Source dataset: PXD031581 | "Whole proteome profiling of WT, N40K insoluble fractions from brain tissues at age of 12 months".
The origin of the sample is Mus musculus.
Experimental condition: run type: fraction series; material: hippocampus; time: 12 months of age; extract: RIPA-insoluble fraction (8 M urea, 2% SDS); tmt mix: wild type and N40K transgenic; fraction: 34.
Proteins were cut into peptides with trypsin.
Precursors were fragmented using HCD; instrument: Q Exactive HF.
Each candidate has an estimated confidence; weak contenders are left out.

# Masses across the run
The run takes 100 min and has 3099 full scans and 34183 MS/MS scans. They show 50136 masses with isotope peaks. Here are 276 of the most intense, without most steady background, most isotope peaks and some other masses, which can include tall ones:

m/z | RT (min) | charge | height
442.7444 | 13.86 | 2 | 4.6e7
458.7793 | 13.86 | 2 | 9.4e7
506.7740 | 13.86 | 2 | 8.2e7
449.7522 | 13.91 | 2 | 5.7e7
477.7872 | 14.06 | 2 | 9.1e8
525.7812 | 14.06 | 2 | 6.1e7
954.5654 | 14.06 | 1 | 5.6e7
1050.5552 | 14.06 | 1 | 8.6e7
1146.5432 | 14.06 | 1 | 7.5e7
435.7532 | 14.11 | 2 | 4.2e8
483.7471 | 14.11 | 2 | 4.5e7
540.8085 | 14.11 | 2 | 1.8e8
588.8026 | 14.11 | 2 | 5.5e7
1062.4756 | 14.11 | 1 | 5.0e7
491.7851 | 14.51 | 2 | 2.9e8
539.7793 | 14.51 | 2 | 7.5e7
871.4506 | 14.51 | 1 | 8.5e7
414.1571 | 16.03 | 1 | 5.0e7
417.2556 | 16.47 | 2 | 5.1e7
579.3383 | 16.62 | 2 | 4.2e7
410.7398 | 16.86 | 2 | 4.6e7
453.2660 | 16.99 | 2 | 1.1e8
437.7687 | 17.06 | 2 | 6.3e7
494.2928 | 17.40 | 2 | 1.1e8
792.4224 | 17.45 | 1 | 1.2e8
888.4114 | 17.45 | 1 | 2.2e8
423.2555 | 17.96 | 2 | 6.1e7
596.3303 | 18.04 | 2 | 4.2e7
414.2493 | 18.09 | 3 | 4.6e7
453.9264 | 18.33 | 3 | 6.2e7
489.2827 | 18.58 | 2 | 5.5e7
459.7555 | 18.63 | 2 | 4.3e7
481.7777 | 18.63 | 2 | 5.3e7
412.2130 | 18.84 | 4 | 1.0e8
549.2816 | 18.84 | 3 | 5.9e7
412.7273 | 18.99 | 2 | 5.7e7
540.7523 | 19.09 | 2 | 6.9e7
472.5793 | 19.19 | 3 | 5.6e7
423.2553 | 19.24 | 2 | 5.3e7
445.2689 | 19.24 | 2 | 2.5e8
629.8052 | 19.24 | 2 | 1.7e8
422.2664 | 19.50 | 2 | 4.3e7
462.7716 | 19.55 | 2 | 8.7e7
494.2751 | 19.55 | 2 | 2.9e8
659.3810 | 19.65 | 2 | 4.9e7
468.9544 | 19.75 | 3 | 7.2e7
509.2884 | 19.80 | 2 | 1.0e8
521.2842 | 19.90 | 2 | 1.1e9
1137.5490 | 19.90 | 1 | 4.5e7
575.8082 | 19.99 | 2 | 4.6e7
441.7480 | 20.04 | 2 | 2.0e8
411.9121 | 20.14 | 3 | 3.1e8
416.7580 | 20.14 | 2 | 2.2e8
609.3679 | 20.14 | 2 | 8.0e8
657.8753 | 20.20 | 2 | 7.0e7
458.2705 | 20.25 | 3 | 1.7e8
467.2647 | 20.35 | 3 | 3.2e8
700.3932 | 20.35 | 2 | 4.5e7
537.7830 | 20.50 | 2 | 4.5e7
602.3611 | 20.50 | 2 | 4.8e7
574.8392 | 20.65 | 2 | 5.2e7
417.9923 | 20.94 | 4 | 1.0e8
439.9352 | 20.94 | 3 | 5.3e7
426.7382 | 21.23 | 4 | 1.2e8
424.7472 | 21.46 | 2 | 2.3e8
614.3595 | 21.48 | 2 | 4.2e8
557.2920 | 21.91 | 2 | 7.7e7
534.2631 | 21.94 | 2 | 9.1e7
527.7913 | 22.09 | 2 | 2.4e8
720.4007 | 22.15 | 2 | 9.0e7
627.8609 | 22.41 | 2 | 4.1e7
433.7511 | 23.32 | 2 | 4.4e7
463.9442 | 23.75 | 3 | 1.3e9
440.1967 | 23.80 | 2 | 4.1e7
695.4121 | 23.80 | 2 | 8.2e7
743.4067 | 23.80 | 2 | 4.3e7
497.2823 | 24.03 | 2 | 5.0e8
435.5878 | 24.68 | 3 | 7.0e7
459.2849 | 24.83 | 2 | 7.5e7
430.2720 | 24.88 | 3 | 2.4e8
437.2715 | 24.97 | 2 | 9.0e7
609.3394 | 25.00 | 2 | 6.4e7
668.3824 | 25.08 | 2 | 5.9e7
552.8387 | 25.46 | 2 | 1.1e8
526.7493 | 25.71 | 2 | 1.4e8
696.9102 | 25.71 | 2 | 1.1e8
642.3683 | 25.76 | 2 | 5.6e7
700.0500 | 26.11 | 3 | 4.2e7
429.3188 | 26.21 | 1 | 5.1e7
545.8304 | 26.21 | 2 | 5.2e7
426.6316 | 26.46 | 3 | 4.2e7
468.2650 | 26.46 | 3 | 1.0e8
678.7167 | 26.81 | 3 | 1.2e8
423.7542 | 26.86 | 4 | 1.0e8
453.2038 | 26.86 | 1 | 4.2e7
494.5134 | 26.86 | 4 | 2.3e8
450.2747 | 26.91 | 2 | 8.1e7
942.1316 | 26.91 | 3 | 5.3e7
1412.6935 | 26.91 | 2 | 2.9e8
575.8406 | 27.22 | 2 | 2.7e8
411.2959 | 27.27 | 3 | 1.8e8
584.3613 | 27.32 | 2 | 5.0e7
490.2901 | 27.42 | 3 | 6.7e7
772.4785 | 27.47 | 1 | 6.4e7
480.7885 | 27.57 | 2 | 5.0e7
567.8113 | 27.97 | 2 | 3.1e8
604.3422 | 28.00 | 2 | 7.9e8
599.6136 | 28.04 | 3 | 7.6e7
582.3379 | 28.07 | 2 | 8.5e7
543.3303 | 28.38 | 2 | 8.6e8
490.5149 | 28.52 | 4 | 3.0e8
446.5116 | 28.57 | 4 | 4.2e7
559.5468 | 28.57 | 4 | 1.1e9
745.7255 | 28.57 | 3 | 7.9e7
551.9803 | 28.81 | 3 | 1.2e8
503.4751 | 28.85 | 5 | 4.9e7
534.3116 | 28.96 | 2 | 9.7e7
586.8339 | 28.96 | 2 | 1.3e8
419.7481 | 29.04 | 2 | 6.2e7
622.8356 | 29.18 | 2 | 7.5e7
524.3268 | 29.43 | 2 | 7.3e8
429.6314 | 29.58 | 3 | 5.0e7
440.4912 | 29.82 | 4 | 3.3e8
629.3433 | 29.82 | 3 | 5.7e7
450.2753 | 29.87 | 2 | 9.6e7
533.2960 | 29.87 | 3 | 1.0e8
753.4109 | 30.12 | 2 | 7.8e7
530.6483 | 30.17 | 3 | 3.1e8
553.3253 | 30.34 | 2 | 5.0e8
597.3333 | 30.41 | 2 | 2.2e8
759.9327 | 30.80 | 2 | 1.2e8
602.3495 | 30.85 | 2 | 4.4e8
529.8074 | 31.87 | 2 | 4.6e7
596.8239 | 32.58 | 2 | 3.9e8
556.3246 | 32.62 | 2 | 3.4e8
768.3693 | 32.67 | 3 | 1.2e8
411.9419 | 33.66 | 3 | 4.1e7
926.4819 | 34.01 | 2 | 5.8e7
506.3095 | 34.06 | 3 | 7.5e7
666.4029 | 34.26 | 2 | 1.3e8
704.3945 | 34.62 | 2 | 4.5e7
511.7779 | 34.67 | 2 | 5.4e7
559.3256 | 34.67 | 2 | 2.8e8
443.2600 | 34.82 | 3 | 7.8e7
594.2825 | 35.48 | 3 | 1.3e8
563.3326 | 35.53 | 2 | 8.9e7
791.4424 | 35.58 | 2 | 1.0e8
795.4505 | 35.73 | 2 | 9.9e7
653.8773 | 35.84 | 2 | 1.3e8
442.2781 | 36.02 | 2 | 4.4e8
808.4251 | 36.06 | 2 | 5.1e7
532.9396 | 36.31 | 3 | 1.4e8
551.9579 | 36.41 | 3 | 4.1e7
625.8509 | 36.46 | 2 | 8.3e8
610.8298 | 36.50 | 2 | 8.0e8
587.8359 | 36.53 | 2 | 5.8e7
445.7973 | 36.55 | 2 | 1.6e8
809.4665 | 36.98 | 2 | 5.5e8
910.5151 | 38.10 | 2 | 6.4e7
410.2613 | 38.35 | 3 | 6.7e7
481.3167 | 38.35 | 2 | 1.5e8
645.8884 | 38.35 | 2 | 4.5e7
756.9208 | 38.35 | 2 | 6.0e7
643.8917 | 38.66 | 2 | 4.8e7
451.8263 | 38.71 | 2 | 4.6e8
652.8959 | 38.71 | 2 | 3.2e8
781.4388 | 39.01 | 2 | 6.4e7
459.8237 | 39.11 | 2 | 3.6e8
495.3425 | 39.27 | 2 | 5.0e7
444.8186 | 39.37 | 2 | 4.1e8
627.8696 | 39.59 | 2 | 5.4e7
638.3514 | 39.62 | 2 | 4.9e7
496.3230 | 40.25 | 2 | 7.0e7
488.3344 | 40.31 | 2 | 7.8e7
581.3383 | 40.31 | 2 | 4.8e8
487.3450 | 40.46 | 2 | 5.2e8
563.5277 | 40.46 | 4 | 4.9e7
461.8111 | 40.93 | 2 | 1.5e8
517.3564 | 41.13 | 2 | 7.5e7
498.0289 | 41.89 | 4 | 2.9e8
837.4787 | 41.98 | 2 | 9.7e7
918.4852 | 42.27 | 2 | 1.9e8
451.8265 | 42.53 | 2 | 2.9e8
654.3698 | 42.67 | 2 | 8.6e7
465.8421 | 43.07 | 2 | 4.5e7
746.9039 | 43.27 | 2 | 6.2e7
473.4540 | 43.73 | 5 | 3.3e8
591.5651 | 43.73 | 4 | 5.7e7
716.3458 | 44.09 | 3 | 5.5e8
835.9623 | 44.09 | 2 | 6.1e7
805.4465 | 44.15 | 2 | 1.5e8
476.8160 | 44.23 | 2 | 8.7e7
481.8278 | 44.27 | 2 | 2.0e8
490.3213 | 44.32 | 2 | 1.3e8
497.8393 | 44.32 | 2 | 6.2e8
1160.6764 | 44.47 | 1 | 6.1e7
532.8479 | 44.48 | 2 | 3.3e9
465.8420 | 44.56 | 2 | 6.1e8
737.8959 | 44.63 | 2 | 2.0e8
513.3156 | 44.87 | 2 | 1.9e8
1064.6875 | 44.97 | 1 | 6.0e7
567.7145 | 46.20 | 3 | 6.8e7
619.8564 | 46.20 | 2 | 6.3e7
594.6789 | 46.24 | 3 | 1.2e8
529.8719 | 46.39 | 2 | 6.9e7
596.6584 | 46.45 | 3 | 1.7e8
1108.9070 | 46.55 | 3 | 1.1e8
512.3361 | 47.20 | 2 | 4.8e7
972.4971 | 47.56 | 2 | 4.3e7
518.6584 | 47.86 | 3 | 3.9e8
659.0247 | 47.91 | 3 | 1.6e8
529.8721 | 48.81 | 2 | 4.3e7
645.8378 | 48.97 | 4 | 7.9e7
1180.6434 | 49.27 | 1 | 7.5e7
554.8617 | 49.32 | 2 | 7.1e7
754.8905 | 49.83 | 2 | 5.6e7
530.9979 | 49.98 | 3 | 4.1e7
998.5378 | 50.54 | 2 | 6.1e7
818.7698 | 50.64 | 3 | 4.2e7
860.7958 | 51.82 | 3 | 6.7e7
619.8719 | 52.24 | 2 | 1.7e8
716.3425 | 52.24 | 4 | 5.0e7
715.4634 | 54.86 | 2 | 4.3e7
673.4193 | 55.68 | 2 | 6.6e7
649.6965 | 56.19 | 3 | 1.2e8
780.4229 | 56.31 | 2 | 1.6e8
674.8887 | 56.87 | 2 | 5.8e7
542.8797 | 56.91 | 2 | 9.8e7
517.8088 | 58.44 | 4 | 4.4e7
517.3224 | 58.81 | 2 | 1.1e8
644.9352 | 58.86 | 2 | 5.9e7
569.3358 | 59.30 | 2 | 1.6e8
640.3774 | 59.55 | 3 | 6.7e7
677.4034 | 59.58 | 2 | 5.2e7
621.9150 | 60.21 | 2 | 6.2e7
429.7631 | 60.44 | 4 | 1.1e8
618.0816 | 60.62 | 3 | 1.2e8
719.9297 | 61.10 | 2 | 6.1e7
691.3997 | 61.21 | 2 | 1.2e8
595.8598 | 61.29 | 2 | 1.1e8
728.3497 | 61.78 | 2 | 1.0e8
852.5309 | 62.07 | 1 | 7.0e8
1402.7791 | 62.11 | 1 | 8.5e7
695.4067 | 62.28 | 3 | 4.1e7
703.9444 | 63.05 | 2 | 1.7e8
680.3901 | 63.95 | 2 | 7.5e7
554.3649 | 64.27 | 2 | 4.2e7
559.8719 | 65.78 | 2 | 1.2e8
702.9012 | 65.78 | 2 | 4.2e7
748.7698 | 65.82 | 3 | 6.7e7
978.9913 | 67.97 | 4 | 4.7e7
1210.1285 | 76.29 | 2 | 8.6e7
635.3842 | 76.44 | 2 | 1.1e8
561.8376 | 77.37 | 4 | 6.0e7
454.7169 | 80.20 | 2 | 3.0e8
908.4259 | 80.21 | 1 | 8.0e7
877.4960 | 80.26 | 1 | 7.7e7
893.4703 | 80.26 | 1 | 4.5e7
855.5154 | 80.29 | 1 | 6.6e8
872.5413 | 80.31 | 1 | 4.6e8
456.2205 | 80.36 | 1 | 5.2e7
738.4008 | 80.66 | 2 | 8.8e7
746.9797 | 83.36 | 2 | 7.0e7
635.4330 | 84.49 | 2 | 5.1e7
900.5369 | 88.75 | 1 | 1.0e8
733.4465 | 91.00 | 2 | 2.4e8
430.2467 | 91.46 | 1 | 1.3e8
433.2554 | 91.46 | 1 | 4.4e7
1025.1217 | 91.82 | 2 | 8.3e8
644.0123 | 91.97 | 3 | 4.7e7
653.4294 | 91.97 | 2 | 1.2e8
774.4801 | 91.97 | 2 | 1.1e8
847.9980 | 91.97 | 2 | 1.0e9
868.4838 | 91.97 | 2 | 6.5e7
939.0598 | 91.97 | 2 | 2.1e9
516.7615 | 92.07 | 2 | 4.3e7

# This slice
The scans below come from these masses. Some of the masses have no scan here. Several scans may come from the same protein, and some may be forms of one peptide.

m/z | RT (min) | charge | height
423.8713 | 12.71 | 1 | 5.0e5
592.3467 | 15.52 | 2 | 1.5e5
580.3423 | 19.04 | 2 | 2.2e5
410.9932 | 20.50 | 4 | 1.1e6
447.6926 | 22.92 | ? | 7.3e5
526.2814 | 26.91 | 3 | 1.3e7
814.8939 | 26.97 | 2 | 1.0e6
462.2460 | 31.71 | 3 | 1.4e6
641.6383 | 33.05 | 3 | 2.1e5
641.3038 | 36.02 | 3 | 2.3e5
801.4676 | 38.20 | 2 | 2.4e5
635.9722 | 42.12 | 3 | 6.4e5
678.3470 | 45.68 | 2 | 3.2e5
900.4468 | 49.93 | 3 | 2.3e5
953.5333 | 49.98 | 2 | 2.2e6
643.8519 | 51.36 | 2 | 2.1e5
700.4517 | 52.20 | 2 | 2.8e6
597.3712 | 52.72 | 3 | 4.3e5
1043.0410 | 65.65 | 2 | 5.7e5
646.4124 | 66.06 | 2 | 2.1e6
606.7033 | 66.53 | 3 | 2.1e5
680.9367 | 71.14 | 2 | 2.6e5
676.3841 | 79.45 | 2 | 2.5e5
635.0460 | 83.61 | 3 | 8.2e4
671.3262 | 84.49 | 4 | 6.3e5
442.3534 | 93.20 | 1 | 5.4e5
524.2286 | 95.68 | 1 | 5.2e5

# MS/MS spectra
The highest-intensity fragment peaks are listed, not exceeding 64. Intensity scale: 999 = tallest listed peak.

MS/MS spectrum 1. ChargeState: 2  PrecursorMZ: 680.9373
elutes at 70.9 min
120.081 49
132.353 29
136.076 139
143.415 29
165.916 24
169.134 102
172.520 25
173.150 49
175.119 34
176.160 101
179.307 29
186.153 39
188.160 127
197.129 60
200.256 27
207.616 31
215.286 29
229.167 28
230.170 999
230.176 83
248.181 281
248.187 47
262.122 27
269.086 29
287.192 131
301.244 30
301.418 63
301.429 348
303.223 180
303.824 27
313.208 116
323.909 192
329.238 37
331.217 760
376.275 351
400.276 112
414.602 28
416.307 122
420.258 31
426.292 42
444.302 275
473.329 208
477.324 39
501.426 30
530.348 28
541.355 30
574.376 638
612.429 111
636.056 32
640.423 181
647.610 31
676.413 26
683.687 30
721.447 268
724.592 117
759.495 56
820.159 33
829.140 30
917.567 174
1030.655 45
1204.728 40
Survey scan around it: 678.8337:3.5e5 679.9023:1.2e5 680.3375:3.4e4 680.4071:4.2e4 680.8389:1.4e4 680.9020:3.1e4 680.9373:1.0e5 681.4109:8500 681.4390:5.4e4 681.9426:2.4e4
Hits:
1. [+229.1629]-TLPVFPTK[+229.1629] (confidence 99%)
Fragment matches:
imm F	120.081
int(PV-CO)	169.134
int(PV)	197.129
whole tag	230.170
a_1	303.223
b_1	331.217
y_1	376.275
a_2	416.307
b_2-H2O	426.292
b_2	444.302
y_2	477.324
b_3	541.355
y_3	574.376
a_4	612.429
b_4	640.423
y_4	721.447
y_6	917.567
y_7	1030.655

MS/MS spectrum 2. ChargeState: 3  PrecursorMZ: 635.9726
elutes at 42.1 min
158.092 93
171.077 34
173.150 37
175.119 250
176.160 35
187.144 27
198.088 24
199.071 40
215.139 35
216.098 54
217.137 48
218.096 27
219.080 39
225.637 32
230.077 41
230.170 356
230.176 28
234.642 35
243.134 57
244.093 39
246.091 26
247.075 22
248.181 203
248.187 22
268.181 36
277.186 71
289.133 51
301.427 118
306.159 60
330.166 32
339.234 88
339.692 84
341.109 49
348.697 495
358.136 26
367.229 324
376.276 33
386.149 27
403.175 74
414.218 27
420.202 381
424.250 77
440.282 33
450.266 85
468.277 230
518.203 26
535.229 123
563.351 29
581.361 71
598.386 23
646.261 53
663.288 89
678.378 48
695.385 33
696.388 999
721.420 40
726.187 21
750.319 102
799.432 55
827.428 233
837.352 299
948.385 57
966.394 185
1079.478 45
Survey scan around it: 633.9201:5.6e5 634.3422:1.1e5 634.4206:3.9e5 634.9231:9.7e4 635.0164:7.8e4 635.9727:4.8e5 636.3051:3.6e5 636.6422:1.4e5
Hits:
1. [+229.1629]-HTLDMLESSQDNMR (confidence 99%)
Fragment matches:
y_1-NH3	158.092
y_1	175.119
int(TL-CO)	187.144
int(SQ-H2O)	198.088
int(TL)	215.139
int(SQ)	216.098
int(NM-CO)	218.096
int(DM-CO)	219.080
b_2-H2O++	225.637
int(DN)	230.077
whole tag	230.170
b_2++	234.642
int(LE)	243.134
int(QD)	244.093
int(NM)	246.091
int(DM)	247.075
y_2-NH3	289.133
y_2	306.159
int(TLD)	330.166
a_1	339.234
b_4-H2O++	339.692
b_4++	348.697
int(QDN)	358.136
b_1	367.229
y_3-NH3	403.175
b_5++	414.218
y_3	420.202
a_2	440.282
b_2-H2O	450.266
b_2	468.277
y_4-NH3	518.203
y_4	535.229
b_3-H2O	563.351
b_3	581.361
y_5-NH3	646.261
y_5	663.288
b_4-H2O	678.378
b_4	696.388
y_6	750.319
a_5	799.432
b_5	827.428
y_7	837.352
y_8-H2O	948.385
y_8	966.394
y_9	1079.478

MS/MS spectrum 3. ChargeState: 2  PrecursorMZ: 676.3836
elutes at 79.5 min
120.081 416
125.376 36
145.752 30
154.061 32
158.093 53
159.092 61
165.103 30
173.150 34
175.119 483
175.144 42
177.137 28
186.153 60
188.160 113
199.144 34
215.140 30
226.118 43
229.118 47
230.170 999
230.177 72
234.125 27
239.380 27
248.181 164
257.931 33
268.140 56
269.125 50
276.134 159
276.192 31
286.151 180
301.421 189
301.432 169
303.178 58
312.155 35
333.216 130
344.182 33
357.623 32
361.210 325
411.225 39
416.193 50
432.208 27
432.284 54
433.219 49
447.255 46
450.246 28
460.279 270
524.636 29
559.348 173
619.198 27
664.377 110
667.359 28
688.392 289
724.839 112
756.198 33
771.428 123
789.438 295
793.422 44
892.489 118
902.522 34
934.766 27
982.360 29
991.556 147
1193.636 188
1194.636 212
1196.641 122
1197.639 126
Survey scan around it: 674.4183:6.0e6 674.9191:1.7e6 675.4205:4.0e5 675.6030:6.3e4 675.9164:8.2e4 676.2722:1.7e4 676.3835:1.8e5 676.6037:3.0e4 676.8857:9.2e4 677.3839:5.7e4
Hits:
1. [+229.1629]-MVVETLFQR (confidence 99%)
Fragment matches:
imm F	120.081
y_1-NH3	158.093
y_1	175.119
int(VV)	199.144
int(TL)	215.140
int(VE)	229.118
whole tag	230.170
int(FQ)	276.134
y_2-NH3	286.151
y_2	303.178
a_1	333.216
int(ETL)	344.182
b_1	361.210
a_2	432.284
y_3-NH3	433.219
y_3	450.246
b_2	460.279
b_3	559.348
y_5	664.377
b_4	688.392
b_5-H2O	771.428
b_5	789.438
y_6	793.422
y_7	892.489
b_6	902.522
y_8	991.556

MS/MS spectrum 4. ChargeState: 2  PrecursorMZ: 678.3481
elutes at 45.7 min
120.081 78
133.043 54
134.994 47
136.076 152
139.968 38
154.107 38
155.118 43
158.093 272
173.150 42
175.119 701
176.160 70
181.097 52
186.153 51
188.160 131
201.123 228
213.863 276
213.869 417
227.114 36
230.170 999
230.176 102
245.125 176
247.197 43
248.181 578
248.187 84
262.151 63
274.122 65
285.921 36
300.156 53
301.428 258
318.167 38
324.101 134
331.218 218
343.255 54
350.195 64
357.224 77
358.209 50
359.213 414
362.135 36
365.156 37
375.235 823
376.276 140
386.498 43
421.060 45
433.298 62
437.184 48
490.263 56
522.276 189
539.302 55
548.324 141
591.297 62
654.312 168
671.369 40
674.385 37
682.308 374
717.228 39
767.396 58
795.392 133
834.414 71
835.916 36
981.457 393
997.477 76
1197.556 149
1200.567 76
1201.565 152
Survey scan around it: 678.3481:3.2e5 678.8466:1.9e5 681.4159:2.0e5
Hits:
1. [+229.1629]-EYC[+57.0215]IADLSR (confidence 99%)
Fragment matches:
imm C(cam)	133.043
imm Y	136.076
y_1-NH3	158.093
y_1	175.119
int(LS)	201.123
whole tag	230.170
y_2-NH3	245.125
y_2	262.151
int(C[+57.0215]I)	274.122
int(IAD)	300.156
int(YC[+57.0215])	324.101
a_1	331.218
y_3-H2O	357.224
y_3-NH3	358.209
b_1	359.213
y_3	375.235
int(YC[+57.0215]I)	437.184
y_4	490.263
b_2	522.276
a_3	654.312
y_6	674.385
b_3	682.308
a_4	767.396
b_4	795.392
y_7	834.414
b_6	981.457
y_8	997.477

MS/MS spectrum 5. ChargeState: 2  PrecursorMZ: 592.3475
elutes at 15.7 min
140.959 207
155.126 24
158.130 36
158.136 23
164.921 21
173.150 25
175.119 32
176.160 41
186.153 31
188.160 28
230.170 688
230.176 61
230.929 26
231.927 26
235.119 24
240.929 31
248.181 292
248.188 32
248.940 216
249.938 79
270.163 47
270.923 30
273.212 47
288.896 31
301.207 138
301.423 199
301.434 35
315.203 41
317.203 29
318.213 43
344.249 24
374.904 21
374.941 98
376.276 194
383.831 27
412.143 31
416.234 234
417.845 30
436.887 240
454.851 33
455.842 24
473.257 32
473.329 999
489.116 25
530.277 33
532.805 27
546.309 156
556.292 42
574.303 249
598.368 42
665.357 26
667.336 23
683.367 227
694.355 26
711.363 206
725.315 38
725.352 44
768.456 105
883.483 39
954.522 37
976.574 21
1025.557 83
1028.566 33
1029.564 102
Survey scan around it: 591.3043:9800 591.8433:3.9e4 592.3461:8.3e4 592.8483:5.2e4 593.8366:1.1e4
Hits:
1. [+229.1629]-AN[+0.9840]GTHPK[+229.1629] (confidence 99%)
Fragment matches:
whole tag	230.170
a_1	273.212
b_1	301.207
y_1	376.276
b_2	416.234
b_3	473.257
y_2	473.329
a_4	546.309
b_4-H2O	556.292
b_4	574.303
a_5	683.367
b_5	711.363
y_5	768.456
y_6	883.483

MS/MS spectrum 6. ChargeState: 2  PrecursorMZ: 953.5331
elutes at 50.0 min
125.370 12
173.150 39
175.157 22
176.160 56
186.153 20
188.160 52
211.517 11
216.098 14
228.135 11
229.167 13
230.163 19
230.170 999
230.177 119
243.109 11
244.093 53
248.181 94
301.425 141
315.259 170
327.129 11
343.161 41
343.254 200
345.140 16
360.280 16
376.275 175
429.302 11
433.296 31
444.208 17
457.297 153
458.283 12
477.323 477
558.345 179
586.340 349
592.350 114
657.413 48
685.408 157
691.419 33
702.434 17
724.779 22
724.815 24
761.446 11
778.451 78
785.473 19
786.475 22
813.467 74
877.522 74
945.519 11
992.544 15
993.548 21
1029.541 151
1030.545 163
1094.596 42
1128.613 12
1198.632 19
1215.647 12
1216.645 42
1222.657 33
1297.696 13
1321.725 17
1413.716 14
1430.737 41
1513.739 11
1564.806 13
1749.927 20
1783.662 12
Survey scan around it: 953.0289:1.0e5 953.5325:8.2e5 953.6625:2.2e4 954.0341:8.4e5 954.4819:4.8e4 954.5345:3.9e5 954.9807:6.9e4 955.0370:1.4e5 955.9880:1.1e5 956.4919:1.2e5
Hits:
1. [+229.1629]-INEVQTDVSVDTK[+229.1629] (confidence 99%)
Fragment matches:
int(NE-CO)	216.098
int(VQ)	228.135
whole tag	230.170
int(NE)	244.093
a_1	315.259
int(QTD-H2O)	327.129
int(NEV)	343.161
b_1	343.254
int(QTD)	345.140
y_1	376.275
a_2	429.302
int(VQTD)	444.208
b_2	457.297
y_2	477.323
a_3	558.345
b_3	586.340
y_3	592.350
a_4	657.413
b_4	685.408
y_4	691.419
y_5	778.451
a_5	785.473
b_5	813.467
y_6	877.522
y_7	992.544
b_7	1029.541
b_7 isotope	1030.545
b_8	1128.613
b_9	1215.647

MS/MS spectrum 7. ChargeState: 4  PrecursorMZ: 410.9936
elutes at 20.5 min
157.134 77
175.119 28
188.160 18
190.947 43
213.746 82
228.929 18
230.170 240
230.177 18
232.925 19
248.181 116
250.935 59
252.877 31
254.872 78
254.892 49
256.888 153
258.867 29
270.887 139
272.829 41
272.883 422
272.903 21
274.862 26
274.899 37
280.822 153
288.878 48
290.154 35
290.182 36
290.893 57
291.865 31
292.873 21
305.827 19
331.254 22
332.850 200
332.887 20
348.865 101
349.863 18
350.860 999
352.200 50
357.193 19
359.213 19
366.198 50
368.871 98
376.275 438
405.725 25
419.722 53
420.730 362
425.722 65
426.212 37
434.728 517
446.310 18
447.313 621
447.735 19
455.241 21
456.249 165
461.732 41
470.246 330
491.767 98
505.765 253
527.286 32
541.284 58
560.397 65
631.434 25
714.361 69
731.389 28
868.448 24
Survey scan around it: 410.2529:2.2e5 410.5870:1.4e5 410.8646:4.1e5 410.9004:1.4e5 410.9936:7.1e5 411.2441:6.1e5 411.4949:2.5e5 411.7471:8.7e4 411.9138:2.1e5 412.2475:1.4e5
Hits:
1. [+229.1629]-ERESHAAALAK[+229.1629] (confidence 99%)
Fragment matches:
whole tag	230.170
b_5+++	290.154
b_4-H2O++	357.193
b_1	359.213
b_4++	366.198
y_1	376.275
b_5-H2O++	425.722
b_5-NH3++	426.212
b_5++	434.728
y_2	447.313
b_6-NH3++	461.732
b_6++	470.246
b_7++	505.765
b_8++	541.284
y_3	560.397
y_4	631.434
b_4-NH3	714.361
b_4	731.389
b_5	868.448

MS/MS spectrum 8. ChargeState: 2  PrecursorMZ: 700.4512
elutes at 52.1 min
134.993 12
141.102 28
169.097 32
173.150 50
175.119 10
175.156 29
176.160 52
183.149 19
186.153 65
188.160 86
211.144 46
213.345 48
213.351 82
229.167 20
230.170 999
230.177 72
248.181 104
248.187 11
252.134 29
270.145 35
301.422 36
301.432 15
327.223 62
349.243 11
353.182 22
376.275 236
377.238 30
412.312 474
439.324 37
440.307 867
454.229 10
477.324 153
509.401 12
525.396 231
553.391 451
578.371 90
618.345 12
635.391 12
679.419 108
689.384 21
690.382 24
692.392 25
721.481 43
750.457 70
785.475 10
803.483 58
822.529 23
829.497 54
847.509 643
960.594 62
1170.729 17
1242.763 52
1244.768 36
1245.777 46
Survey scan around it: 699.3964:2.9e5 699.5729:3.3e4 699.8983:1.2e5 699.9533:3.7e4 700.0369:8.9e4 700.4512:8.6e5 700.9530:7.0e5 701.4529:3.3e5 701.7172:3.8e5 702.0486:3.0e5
Hits:
1. [+229.1629]-PLLPATTTK[+229.1629] (confidence 99%)
Fragment matches:
int(PA-CO)	141.102
int(PA)	169.097
int(LP-CO)	183.149
int(LP)	211.144
whole tag	230.170
int(PAT-H2O)	252.134
int(PAT)	270.145
b_1	327.223
y_1	376.275
a_2	412.312
b_2	440.307
y_2	477.324
a_3	525.396
b_3	553.391
y_3	578.371
y_4	679.419
b_5	721.481
y_5	750.457
b_6	822.529
y_6-H2O	829.497
y_6	847.509
y_7	960.594

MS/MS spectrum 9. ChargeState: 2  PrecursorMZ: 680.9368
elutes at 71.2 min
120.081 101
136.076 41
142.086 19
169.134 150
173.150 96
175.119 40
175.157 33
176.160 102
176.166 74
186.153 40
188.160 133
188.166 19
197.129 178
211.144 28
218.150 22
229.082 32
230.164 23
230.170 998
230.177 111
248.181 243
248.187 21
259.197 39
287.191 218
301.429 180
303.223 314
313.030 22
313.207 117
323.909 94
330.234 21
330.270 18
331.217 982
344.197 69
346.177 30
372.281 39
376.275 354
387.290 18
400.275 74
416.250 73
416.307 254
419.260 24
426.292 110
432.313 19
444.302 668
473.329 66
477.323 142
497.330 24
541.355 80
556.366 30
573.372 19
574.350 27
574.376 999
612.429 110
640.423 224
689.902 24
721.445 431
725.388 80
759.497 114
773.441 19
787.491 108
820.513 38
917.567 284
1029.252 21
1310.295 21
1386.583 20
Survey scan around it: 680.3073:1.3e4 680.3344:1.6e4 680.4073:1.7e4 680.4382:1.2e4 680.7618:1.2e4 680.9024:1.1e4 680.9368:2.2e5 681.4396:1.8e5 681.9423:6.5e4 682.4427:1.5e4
Same precursor as scan 1 and at about the same time. Recurring here: that scan's b_2, b_3, b_4, y_1, y_2, y_3, y_4 and y_6.
Hits:
1. [+229.1629]-TLPVFPTK[+229.1629] (confidence 99%)
Fragment matches:
imm F	120.081
int(PV-CO)	169.134
int(PV)	197.129
int(LP)	211.144
whole tag	230.170
a_1	303.223
b_1	331.217
int(PVF)	344.197
int(FPT)	346.177
y_1	376.275
a_2	416.307
b_2-H2O	426.292
b_2	444.302
y_2	477.323
b_3	541.355
y_3-H2O	556.366
y_3	574.376
a_4	612.429
b_4	640.423
y_4	721.445
a_5	759.497
b_5	787.491
y_5	820.513
y_6	917.567

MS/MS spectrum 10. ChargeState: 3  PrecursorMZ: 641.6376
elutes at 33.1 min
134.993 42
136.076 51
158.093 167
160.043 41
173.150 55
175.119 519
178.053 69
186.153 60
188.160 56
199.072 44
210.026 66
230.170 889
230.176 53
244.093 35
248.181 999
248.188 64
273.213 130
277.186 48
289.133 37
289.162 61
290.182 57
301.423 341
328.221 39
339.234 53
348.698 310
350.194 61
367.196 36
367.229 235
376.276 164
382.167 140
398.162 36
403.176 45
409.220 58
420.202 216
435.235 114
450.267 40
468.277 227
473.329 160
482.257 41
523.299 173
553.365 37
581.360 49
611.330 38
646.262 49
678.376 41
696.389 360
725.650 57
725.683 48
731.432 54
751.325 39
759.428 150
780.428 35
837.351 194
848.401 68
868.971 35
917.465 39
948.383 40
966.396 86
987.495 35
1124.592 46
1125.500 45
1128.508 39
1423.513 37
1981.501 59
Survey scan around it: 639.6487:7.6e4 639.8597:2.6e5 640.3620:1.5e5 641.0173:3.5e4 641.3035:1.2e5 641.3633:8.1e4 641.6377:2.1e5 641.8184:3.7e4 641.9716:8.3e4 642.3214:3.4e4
Hits:
1. [+229.1629]-HTLDM[+15.9949]LESSQDNMR with an M+1 precursor (confidence 99%)
Fragment matches:
y_1-NH3	158.093
y_1	175.119
whole tag	230.170
y_2-NH3	289.133
a_1	339.234
b_4++	348.698
b_1	367.229
y_3-NH3	403.176
y_3	420.202
b_2-H2O	450.267
b_2	468.277
a_3	553.365
b_3	581.360
y_5-NH3	646.262
b_4-H2O	678.376
b_4	696.389
y_7	837.351
y_8-H2O	948.383
y_8	966.396

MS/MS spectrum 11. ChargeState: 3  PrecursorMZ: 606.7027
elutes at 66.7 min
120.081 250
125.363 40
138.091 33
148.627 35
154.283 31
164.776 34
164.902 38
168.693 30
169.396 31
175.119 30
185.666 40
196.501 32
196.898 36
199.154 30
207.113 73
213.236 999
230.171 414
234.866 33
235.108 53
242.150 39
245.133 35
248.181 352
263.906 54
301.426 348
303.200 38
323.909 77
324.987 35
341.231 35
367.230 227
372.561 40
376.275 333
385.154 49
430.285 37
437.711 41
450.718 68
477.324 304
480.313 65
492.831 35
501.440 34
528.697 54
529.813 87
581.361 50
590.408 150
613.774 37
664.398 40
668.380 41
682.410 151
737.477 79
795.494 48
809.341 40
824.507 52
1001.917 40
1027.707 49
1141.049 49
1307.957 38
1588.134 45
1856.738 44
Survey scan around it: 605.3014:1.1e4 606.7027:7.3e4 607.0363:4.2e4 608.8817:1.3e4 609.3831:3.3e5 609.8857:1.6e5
Hits:
1. [+229.1629]-HITTLQASFLTK[+229.1629] (confidence 99%)
Fragment matches:
imm F	120.081
whole tag	230.171
b_1	367.230
y_1	376.275
y_2	477.324
b_2	480.313
b_3	581.361
y_3	590.408
b_4-H2O	664.398
b_4	682.410
y_4	737.477
b_5	795.494
y_5	824.507

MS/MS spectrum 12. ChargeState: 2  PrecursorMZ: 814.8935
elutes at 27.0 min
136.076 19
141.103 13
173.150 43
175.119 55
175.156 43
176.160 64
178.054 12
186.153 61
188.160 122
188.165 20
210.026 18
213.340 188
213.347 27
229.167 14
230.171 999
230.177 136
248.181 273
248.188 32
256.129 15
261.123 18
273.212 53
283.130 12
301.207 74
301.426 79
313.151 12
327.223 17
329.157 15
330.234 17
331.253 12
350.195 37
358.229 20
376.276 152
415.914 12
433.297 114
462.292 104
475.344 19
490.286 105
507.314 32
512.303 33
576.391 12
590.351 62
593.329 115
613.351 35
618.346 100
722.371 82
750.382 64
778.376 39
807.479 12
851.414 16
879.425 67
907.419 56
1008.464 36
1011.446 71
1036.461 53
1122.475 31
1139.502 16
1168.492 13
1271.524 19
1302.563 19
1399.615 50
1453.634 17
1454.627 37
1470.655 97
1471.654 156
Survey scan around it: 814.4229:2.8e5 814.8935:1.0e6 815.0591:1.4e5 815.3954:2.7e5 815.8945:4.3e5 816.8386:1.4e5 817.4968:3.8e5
Hits:
1. [+229.1629]-PYQC[+57.0215]EEC[+57.0215]GK[+229.1629] (confidence 99%)
Fragment matches:
imm Y	136.076
whole tag	230.171
b_1	327.223
y_1	376.276
y_2	433.297
a_2	462.292
b_2	490.286
a_3	590.351
y_3	593.329
b_3	618.346
y_4	722.371
a_4	750.382
b_4	778.376
y_5	851.414
a_5	879.425
b_5	907.419
a_6	1008.464
y_6	1011.446
b_6	1036.461
y_7-NH3	1122.475
y_7	1139.502
y_8	1302.563

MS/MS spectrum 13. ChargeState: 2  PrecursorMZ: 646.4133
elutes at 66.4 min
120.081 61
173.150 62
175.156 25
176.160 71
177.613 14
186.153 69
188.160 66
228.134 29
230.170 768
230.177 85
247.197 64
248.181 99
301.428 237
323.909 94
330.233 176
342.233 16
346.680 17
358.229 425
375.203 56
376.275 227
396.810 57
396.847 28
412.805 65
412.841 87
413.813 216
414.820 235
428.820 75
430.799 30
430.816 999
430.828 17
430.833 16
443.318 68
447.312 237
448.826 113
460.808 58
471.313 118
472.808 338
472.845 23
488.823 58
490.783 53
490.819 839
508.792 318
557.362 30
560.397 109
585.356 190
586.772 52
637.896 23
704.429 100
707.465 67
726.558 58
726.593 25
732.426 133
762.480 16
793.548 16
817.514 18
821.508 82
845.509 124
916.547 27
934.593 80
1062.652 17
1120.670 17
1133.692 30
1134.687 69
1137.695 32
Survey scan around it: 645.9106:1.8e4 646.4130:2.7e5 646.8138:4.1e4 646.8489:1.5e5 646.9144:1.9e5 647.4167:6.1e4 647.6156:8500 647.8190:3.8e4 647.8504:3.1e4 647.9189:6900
Hits:
1. [+229.1629]-QLNFLAK[+229.1629] (confidence 99%)
Fragment matches:
imm F	120.081
whole tag	230.170
a_1	330.233
b_1	358.229
int(LNF)	375.203
y_1	376.275
a_2	443.318
y_2	447.312
b_2	471.313
a_3	557.362
y_3	560.397
b_3	585.356
precursor-NH3++	637.896
a_4	704.429
y_4	707.465
b_4	732.426
a_5	817.514
y_5	821.508
b_5	845.509
b_6	916.547
y_6	934.593

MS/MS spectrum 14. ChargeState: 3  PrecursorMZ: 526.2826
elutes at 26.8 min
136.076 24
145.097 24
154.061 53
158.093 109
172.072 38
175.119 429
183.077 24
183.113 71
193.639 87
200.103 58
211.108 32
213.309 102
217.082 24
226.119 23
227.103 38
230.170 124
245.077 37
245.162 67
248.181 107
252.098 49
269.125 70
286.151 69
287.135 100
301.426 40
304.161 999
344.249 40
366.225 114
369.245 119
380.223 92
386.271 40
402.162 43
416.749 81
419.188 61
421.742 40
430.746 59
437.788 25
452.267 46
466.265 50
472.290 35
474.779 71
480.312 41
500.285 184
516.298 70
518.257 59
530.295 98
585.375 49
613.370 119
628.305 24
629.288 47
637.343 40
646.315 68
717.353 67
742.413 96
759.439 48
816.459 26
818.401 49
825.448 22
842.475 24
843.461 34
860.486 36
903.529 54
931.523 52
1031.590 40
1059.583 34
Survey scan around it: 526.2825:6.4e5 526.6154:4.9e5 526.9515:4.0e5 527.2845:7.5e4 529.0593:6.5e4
Hits:
1. [+229.1629]-RMIETAQVDER (confidence 99%)
Fragment matches:
y_1-NH3	158.093
y_1	175.119
b_1++	193.639
int(AQ)	200.103
int(DE-CO)	217.082
whole tag	230.170
int(DE)	245.077
y_2-H2O	286.151
y_2-NH3	287.135
y_2	304.161
b_4++	380.223
b_1	386.271
y_3-NH3	402.162
y_3	419.188
b_5-H2O++	421.742
b_5++	430.746
b_6++	466.265
b_2-NH3	500.285
y_4	518.257
b_7++	530.295
b_3-NH3	613.370
y_5-H2O	628.305
y_5-NH3	629.288
b_9++	637.343
y_5	646.315
y_6	717.353
b_4-NH3	742.413
b_4	759.439
y_7	818.401
b_5-H2O	842.475
b_5-NH3	843.461
b_5	860.486
a_6	903.529
b_6	931.523
a_7	1031.590
b_7	1059.583

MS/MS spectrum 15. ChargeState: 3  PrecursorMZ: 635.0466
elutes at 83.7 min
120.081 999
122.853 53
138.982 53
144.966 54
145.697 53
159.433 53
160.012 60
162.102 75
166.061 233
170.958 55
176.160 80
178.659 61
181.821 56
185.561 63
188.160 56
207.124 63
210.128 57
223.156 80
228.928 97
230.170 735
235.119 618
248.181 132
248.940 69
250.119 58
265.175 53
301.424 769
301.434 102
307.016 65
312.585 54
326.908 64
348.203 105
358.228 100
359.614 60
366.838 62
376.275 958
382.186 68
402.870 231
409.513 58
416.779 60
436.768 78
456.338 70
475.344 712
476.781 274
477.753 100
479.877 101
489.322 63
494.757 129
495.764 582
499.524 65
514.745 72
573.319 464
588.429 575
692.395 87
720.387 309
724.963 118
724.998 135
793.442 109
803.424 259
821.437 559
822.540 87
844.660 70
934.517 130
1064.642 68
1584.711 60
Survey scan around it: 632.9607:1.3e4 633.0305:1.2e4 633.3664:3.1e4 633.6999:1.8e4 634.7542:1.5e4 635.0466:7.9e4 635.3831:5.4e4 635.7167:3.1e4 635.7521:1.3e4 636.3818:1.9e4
Hits:
1. [+229.1629]-QSQFTIFPHLVK[+229.1629] (confidence 99%)
Fragment matches:
imm F	120.081
int(PH-CO)	207.124
whole tag	230.170
int(PH)	235.119
int(PHL)	348.203
b_1	358.228
y_1	376.275
int(FPH)	382.186
y_2	475.344
b_3	573.319
y_3	588.429
a_4	692.395
b_4	720.387
a_5	793.442
b_5-H2O	803.424
b_5	821.437
y_5	822.540
b_6	934.517

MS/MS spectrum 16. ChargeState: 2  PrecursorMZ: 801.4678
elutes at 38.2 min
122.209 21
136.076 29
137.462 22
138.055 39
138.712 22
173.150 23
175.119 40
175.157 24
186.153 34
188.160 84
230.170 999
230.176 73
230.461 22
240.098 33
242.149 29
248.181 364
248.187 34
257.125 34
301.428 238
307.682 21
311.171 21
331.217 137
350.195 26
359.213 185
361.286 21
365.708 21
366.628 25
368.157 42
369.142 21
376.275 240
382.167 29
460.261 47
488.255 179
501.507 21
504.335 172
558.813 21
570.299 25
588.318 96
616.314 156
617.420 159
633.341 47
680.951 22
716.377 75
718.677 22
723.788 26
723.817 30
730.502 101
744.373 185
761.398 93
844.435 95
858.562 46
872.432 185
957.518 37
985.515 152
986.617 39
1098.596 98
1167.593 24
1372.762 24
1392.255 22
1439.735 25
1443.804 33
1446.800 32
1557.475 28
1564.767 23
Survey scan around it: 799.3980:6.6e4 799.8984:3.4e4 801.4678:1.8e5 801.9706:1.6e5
Hits:
1. [+229.1629]-EEQQQLLQK[+229.1629] (confidence 99%)
Fragment matches:
whole tag	230.170
int(QL)	242.149
int(QQ)	257.125
a_1	331.217
b_1	359.213
y_1	376.275
a_2	460.261
b_2	488.255
y_2	504.335
a_3	588.318
b_3	616.314
y_3	617.420
a_4	716.377
y_4	730.502
b_4	744.373
a_5	844.435
y_5	858.562
b_5	872.432
a_6	957.518
b_6	985.515
y_6	986.617
b_7	1098.596

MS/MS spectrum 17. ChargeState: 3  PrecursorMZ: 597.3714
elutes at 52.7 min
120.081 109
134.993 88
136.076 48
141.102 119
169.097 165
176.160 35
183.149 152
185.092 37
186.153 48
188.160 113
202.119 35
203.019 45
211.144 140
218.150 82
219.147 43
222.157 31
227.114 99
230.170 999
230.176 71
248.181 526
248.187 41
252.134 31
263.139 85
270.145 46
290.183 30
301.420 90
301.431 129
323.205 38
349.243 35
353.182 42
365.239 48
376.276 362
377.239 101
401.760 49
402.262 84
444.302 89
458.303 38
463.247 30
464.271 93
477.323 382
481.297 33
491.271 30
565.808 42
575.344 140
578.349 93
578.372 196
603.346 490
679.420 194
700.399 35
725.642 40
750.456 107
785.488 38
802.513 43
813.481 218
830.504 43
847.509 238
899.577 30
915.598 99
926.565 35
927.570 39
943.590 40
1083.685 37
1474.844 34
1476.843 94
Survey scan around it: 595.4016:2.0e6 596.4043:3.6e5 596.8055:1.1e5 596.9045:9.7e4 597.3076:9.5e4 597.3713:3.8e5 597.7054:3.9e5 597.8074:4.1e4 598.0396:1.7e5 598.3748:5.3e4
Against scan 8, this peptide measures about 390.20 Da heavier. Recurring here: that scan's y_1, y_2, y_3, y_4, y_5 and y_6. Shifted by that mass: scan 8's b_2 to 830.504 (b_5 here), b_3 to 943.590 (b_6 here).
Hits:
1. [+229.1629]-FSRPLLPATTTK[+229.1629] (confidence 99%)
Fragment matches:
imm F	120.081
whole tag	230.170
int(PAT-H2O)	252.134
int(PAT)	270.145
a_1	349.243
y_1	376.276
b_1	377.239
b_2	464.271
y_2	477.323
y_3	578.372
b_3-NH3	603.346
y_4	679.420
b_4-NH3	700.399
y_5	750.456
a_5	802.513
b_5-NH3	813.481
b_5	830.504
y_6	847.509
a_6	915.598
b_6-NH3	926.565
b_6-NH3 isotope	927.570
b_6	943.590

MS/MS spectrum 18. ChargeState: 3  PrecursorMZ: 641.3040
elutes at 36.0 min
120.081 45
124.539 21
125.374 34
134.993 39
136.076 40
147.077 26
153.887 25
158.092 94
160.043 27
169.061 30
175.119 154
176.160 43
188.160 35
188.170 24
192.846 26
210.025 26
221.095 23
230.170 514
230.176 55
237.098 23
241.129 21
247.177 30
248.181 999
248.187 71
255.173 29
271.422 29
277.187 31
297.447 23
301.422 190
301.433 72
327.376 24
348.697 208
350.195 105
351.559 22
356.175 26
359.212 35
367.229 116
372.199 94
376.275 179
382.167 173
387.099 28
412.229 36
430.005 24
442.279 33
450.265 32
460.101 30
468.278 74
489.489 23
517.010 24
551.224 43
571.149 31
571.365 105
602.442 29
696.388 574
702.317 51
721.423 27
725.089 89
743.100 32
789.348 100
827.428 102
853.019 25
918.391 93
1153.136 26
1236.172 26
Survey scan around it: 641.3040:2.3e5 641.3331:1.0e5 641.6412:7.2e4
Relative to scan 2, this peptide measures about 15.99 Da heavier. The peaks in common include that scan's b_1, b_2, b_4, b_4++, b_5 and y_1. Shifted by that mass: scan 2's y_4 to 551.224.
Hits:
1. [+229.1629]-HTLDMLESSQDNM[+15.9949]R (confidence 90%)
Fragment matches:
y_1-NH3	158.092
y_1	175.119
whole tag	230.170
b_4++	348.697
b_1	367.229
y_3-CH4SO	372.199
b_2-H2O	450.265
b_2	468.278
y_4	551.224
b_4	696.388
y_6-CH4SO	702.317
y_7-CH4SO	789.348
b_5	827.428
y_8-CH4SO	918.391

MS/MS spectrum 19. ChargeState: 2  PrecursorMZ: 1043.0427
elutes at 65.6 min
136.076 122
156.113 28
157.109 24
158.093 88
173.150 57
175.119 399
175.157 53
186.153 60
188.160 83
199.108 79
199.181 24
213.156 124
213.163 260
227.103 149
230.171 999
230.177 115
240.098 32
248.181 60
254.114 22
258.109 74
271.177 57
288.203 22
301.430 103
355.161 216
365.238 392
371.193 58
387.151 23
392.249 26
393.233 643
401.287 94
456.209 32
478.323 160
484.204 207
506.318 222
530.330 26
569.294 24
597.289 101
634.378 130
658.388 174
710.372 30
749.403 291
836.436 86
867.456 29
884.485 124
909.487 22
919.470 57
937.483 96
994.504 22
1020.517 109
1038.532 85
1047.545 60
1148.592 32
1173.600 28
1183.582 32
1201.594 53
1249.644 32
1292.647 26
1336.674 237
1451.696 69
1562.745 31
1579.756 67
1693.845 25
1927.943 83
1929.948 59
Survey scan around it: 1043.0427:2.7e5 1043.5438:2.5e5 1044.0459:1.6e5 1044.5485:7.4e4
Hits:
1. [+229.1629]-YIQDSTTYPEQELLR (confidence 99%)
Fragment matches:
imm Y	136.076
y_1-H2O	157.109
y_1-NH3	158.093
y_1	175.119
int(PE-CO)	199.108
int(PE)	227.103
whole tag	230.171
int(EQ-H2O)	240.098
int(EQ)	258.109
y_2-NH3	271.177
y_2	288.203
int(PEQ)	355.161
a_1	365.238
int(QEL)	371.193
int(EQE)	387.151
b_1	393.233
y_3	401.287
a_2	478.323
int(PEQE)	484.204
b_2	506.318
y_4	530.330
int(PEQEL)	597.289
b_3	634.378
y_5	658.388
int(PEQELL)	710.372
b_4	749.403
b_5	836.436
y_7-NH3	867.456
y_7	884.485
a_6	909.487
b_6-H2O	919.470
b_6	937.483
b_7-H2O	1020.517
b_7	1038.532
y_8	1047.545
y_9	1148.592
a_8	1173.600
b_8-H2O	1183.582
b_8	1201.594
y_10	1249.644
y_11	1336.674
y_12	1451.696
y_13-NH3	1562.745
y_13	1579.756

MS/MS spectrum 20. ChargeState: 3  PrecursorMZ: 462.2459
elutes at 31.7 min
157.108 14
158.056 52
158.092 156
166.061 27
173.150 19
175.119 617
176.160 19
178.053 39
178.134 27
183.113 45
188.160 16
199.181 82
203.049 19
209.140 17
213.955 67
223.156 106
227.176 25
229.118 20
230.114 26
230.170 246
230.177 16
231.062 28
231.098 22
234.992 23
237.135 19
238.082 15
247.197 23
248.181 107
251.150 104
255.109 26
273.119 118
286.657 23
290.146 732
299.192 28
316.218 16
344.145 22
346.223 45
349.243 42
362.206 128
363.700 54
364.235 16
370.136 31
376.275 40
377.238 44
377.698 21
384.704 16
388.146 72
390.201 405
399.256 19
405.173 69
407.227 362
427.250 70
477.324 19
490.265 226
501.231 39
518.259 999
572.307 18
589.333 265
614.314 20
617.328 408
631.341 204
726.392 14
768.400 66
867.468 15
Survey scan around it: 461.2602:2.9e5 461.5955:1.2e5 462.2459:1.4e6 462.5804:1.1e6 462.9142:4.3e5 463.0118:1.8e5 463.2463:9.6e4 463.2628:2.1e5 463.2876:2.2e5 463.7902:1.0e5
Hits:
1. [+229.1629]-C[+57.0215]QVHLLDDR (confidence 99%)
Fragment matches:
y_1-H2O	157.108
y_1-NH3	158.092
y_1	175.119
int(LL-CO)	199.181
int(VH-CO)	209.140
int(HL-CO)	223.156
int(LL)	227.176
int(LD)	229.118
whole tag	230.170
int(DD)	231.062
int(VH)	237.135
int(HL)	251.150
y_2-NH3	273.119
y_2	290.146
int(LDD)	344.145
a_1	362.206
int(HLL)	364.235
b_4++	377.698
y_6++	384.704
y_3-NH3	388.146
b_1	390.201
y_3	405.173
a_2	490.265
b_2-NH3	501.231
b_2	518.259
a_3	589.333
y_5-NH3	614.314
b_3	617.328
y_5	631.341
y_6	768.400
b_5	867.468

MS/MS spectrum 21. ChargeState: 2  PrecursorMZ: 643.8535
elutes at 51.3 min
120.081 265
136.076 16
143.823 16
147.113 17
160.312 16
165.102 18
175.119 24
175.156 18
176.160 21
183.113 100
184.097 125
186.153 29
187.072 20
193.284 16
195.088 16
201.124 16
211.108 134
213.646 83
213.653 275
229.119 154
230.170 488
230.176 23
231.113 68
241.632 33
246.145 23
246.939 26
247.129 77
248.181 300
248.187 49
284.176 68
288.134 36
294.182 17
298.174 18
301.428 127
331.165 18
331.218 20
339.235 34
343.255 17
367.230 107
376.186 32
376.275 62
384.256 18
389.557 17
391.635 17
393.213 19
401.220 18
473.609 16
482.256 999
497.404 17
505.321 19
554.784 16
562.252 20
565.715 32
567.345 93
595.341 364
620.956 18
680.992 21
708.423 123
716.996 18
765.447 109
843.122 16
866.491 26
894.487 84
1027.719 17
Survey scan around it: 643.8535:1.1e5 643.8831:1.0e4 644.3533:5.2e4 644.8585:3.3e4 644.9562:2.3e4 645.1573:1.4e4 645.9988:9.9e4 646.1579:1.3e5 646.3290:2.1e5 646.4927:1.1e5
Hits: no peptide assigned

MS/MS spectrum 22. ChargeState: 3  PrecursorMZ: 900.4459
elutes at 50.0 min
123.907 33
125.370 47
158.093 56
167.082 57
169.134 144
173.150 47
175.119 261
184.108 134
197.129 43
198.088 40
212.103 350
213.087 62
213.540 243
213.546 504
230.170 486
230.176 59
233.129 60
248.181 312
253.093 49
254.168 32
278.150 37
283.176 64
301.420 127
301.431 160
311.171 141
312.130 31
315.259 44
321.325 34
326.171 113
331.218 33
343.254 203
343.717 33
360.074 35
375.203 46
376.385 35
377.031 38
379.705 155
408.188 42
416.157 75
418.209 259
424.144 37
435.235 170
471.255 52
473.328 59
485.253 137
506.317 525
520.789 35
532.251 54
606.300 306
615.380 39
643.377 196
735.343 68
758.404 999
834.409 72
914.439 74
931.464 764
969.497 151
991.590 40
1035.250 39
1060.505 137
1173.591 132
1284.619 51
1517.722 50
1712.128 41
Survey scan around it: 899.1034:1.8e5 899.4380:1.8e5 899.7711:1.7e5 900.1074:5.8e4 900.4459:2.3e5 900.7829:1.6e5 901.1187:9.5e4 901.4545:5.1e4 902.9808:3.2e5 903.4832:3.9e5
Hits:
1. [+229.1629]-LYHDPNVNGGTELEPVEGNPYR (confidence 99%)
Fragment matches:
y_1-NH3	158.093
int(PV-CO)	169.134
y_1	175.119
int(PN-CO)	184.108
int(PV)	197.129
int(PN)	212.103
int(DP)	213.087
whole tag	230.170
int(HD)	253.093
int(PNV)	311.171
a_1	315.259
int(EPV)	326.171
b_1	343.254
b_4++	379.705
int(YHD)	416.157
y_3-NH3	418.209
y_3	435.235
b_6++	485.253
b_2	506.317
y_4-NH3	532.251
y_5	606.300
a_3	615.380
b_3	643.377
y_6	735.343
b_4	758.404
y_7	834.409
y_8-NH3	914.439
y_8	931.464
b_6	969.497
y_9	1060.505
y_10	1173.591
y_11-H2O	1284.619
y_14	1517.722

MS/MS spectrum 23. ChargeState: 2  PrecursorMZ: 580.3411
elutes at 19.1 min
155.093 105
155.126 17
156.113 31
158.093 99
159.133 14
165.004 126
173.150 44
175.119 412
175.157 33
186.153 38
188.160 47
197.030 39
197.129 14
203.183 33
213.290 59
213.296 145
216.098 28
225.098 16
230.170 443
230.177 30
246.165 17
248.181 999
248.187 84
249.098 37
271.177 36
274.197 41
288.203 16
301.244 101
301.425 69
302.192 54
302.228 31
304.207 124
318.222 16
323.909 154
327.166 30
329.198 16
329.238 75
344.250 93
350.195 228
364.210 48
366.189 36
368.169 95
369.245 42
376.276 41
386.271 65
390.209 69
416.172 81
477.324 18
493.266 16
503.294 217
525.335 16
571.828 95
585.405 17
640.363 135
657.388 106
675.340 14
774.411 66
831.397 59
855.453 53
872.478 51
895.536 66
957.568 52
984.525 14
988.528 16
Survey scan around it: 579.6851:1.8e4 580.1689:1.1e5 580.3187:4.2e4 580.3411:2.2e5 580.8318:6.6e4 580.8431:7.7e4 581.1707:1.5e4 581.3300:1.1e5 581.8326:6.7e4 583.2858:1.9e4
Hits:
1. [+229.1629]-RVGDTNLR (confidence 99%)
Fragment matches:
y_1-NH3	158.093
y_1	175.119
whole tag	230.170
y_2-NH3	271.177
y_2	288.203
b_4++	329.198
b_1	386.271
y_4	503.294
b_3-NH3	525.335
precursor-NH3++	571.828
b_4-NH3	640.363
b_4	657.388
y_6	675.340
y_7	774.411
b_6-NH3	855.453
b_6	872.478

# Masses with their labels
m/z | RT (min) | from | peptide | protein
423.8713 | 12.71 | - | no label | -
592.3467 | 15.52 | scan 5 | [+229.1629]-AN[+0.9840]GTHPK[+229.1629] | Psd3 (or a close relative)
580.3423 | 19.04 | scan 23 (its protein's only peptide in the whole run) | [+229.1629]-RVGDTNLR | Mpp3 (rests on one peptide)
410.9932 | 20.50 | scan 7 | [+229.1629]-ERESHAAALAK[+229.1629] | Sgsm1
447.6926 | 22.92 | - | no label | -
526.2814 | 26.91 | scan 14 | [+229.1629]-RMIETAQVDER | Rab21
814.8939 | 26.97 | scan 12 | [+229.1629]-PYQC[+57.0215]EEC[+57.0215]GK[+229.1629] | Znf667 (or a close relative)
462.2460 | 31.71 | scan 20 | [+229.1629]-C[+57.0215]QVHLLDDR | Frmd4b (or a close relative)
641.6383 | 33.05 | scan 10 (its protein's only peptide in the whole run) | [+229.1629]-HTLDM[+15.9949]LESSQDNMR with an M+1 precursor | Plcl2 (rests on one peptide)
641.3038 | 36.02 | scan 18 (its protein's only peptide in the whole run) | [+229.1629]-HTLDMLESSQDNM[+15.9949]R | Plcl2 (rests on one peptide)
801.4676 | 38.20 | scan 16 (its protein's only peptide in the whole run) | [+229.1629]-EEQQQLLQK[+229.1629] | Ercc3 (rests on one peptide)
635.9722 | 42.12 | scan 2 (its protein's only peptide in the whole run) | [+229.1629]-HTLDMLESSQDNMR | Plcl2 (rests on one peptide)
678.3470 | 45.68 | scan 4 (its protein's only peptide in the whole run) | [+229.1629]-EYC[+57.0215]IADLSR | Fra10ac1 (rests on one peptide)
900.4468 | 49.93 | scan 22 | [+229.1629]-LYHDPNVNGGTELEPVEGNPYR | Nup107
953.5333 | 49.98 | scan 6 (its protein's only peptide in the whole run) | [+229.1629]-INEVQTDVSVDTK[+229.1629] | Twf1 (rests on one peptide)
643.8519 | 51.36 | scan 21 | no label | -
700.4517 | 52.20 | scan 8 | [+229.1629]-PLLPATTTK[+229.1629] | Psd3
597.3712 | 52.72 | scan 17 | [+229.1629]-FSRPLLPATTTK[+229.1629] | Psd3
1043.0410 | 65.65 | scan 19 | [+229.1629]-YIQDSTTYPEQELLR | Sgsm1
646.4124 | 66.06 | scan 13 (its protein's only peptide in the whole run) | [+229.1629]-QLNFLAK[+229.1629] | Ilk (rests on one peptide)
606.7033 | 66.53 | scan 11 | [+229.1629]-HITTLQASFLTK[+229.1629] | Rab21
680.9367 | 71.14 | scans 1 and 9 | [+229.1629]-TLPVFPTK[+229.1629] | Frmd4b
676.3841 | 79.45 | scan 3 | [+229.1629]-MVVETLFQR | Nup107
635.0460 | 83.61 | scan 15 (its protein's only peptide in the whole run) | [+229.1629]-QSQFTIFPHLVK[+229.1629] | Clrn2 (rests on one peptide)
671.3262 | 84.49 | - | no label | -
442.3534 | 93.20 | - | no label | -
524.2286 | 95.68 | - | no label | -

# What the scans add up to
- Scans 1, 9 and 20: 2 peptides of FERM domain-containing protein 4B (Frmd4b, Q920B0). These scans cover residues 61-69 and 204-211 of its 1035 residues. 1 of the peptides could also come from a close relative.
- Scans 3 and 22: 2 peptides of Nuclear pore complex protein Nup107 (Nup107, Q8BH74). These scans cover residues 252-260 and 384-405 of its 926 residues.
- Scans 5, 8 and 17: 3 peptides of PH and SEC7 domain-containing protein 3 (Psd3, Q2PFD7). These scans cover residues 746-752 and 904-915 of its 1037 residues. 1 of the peptides could also come from a close relative.
- Scans 7 and 19: 2 peptides of Small G protein signaling modulator 1 (Sgsm1, Q8BPQ7). These scans cover residues 542-556 and 617-627 of its 1093 residues.
- Scans 11 and 14: 2 peptides of Ras-related protein Rab-21 (Rab21, P35282). These scans cover residues 46-57 and 177-187 of its 222 residues.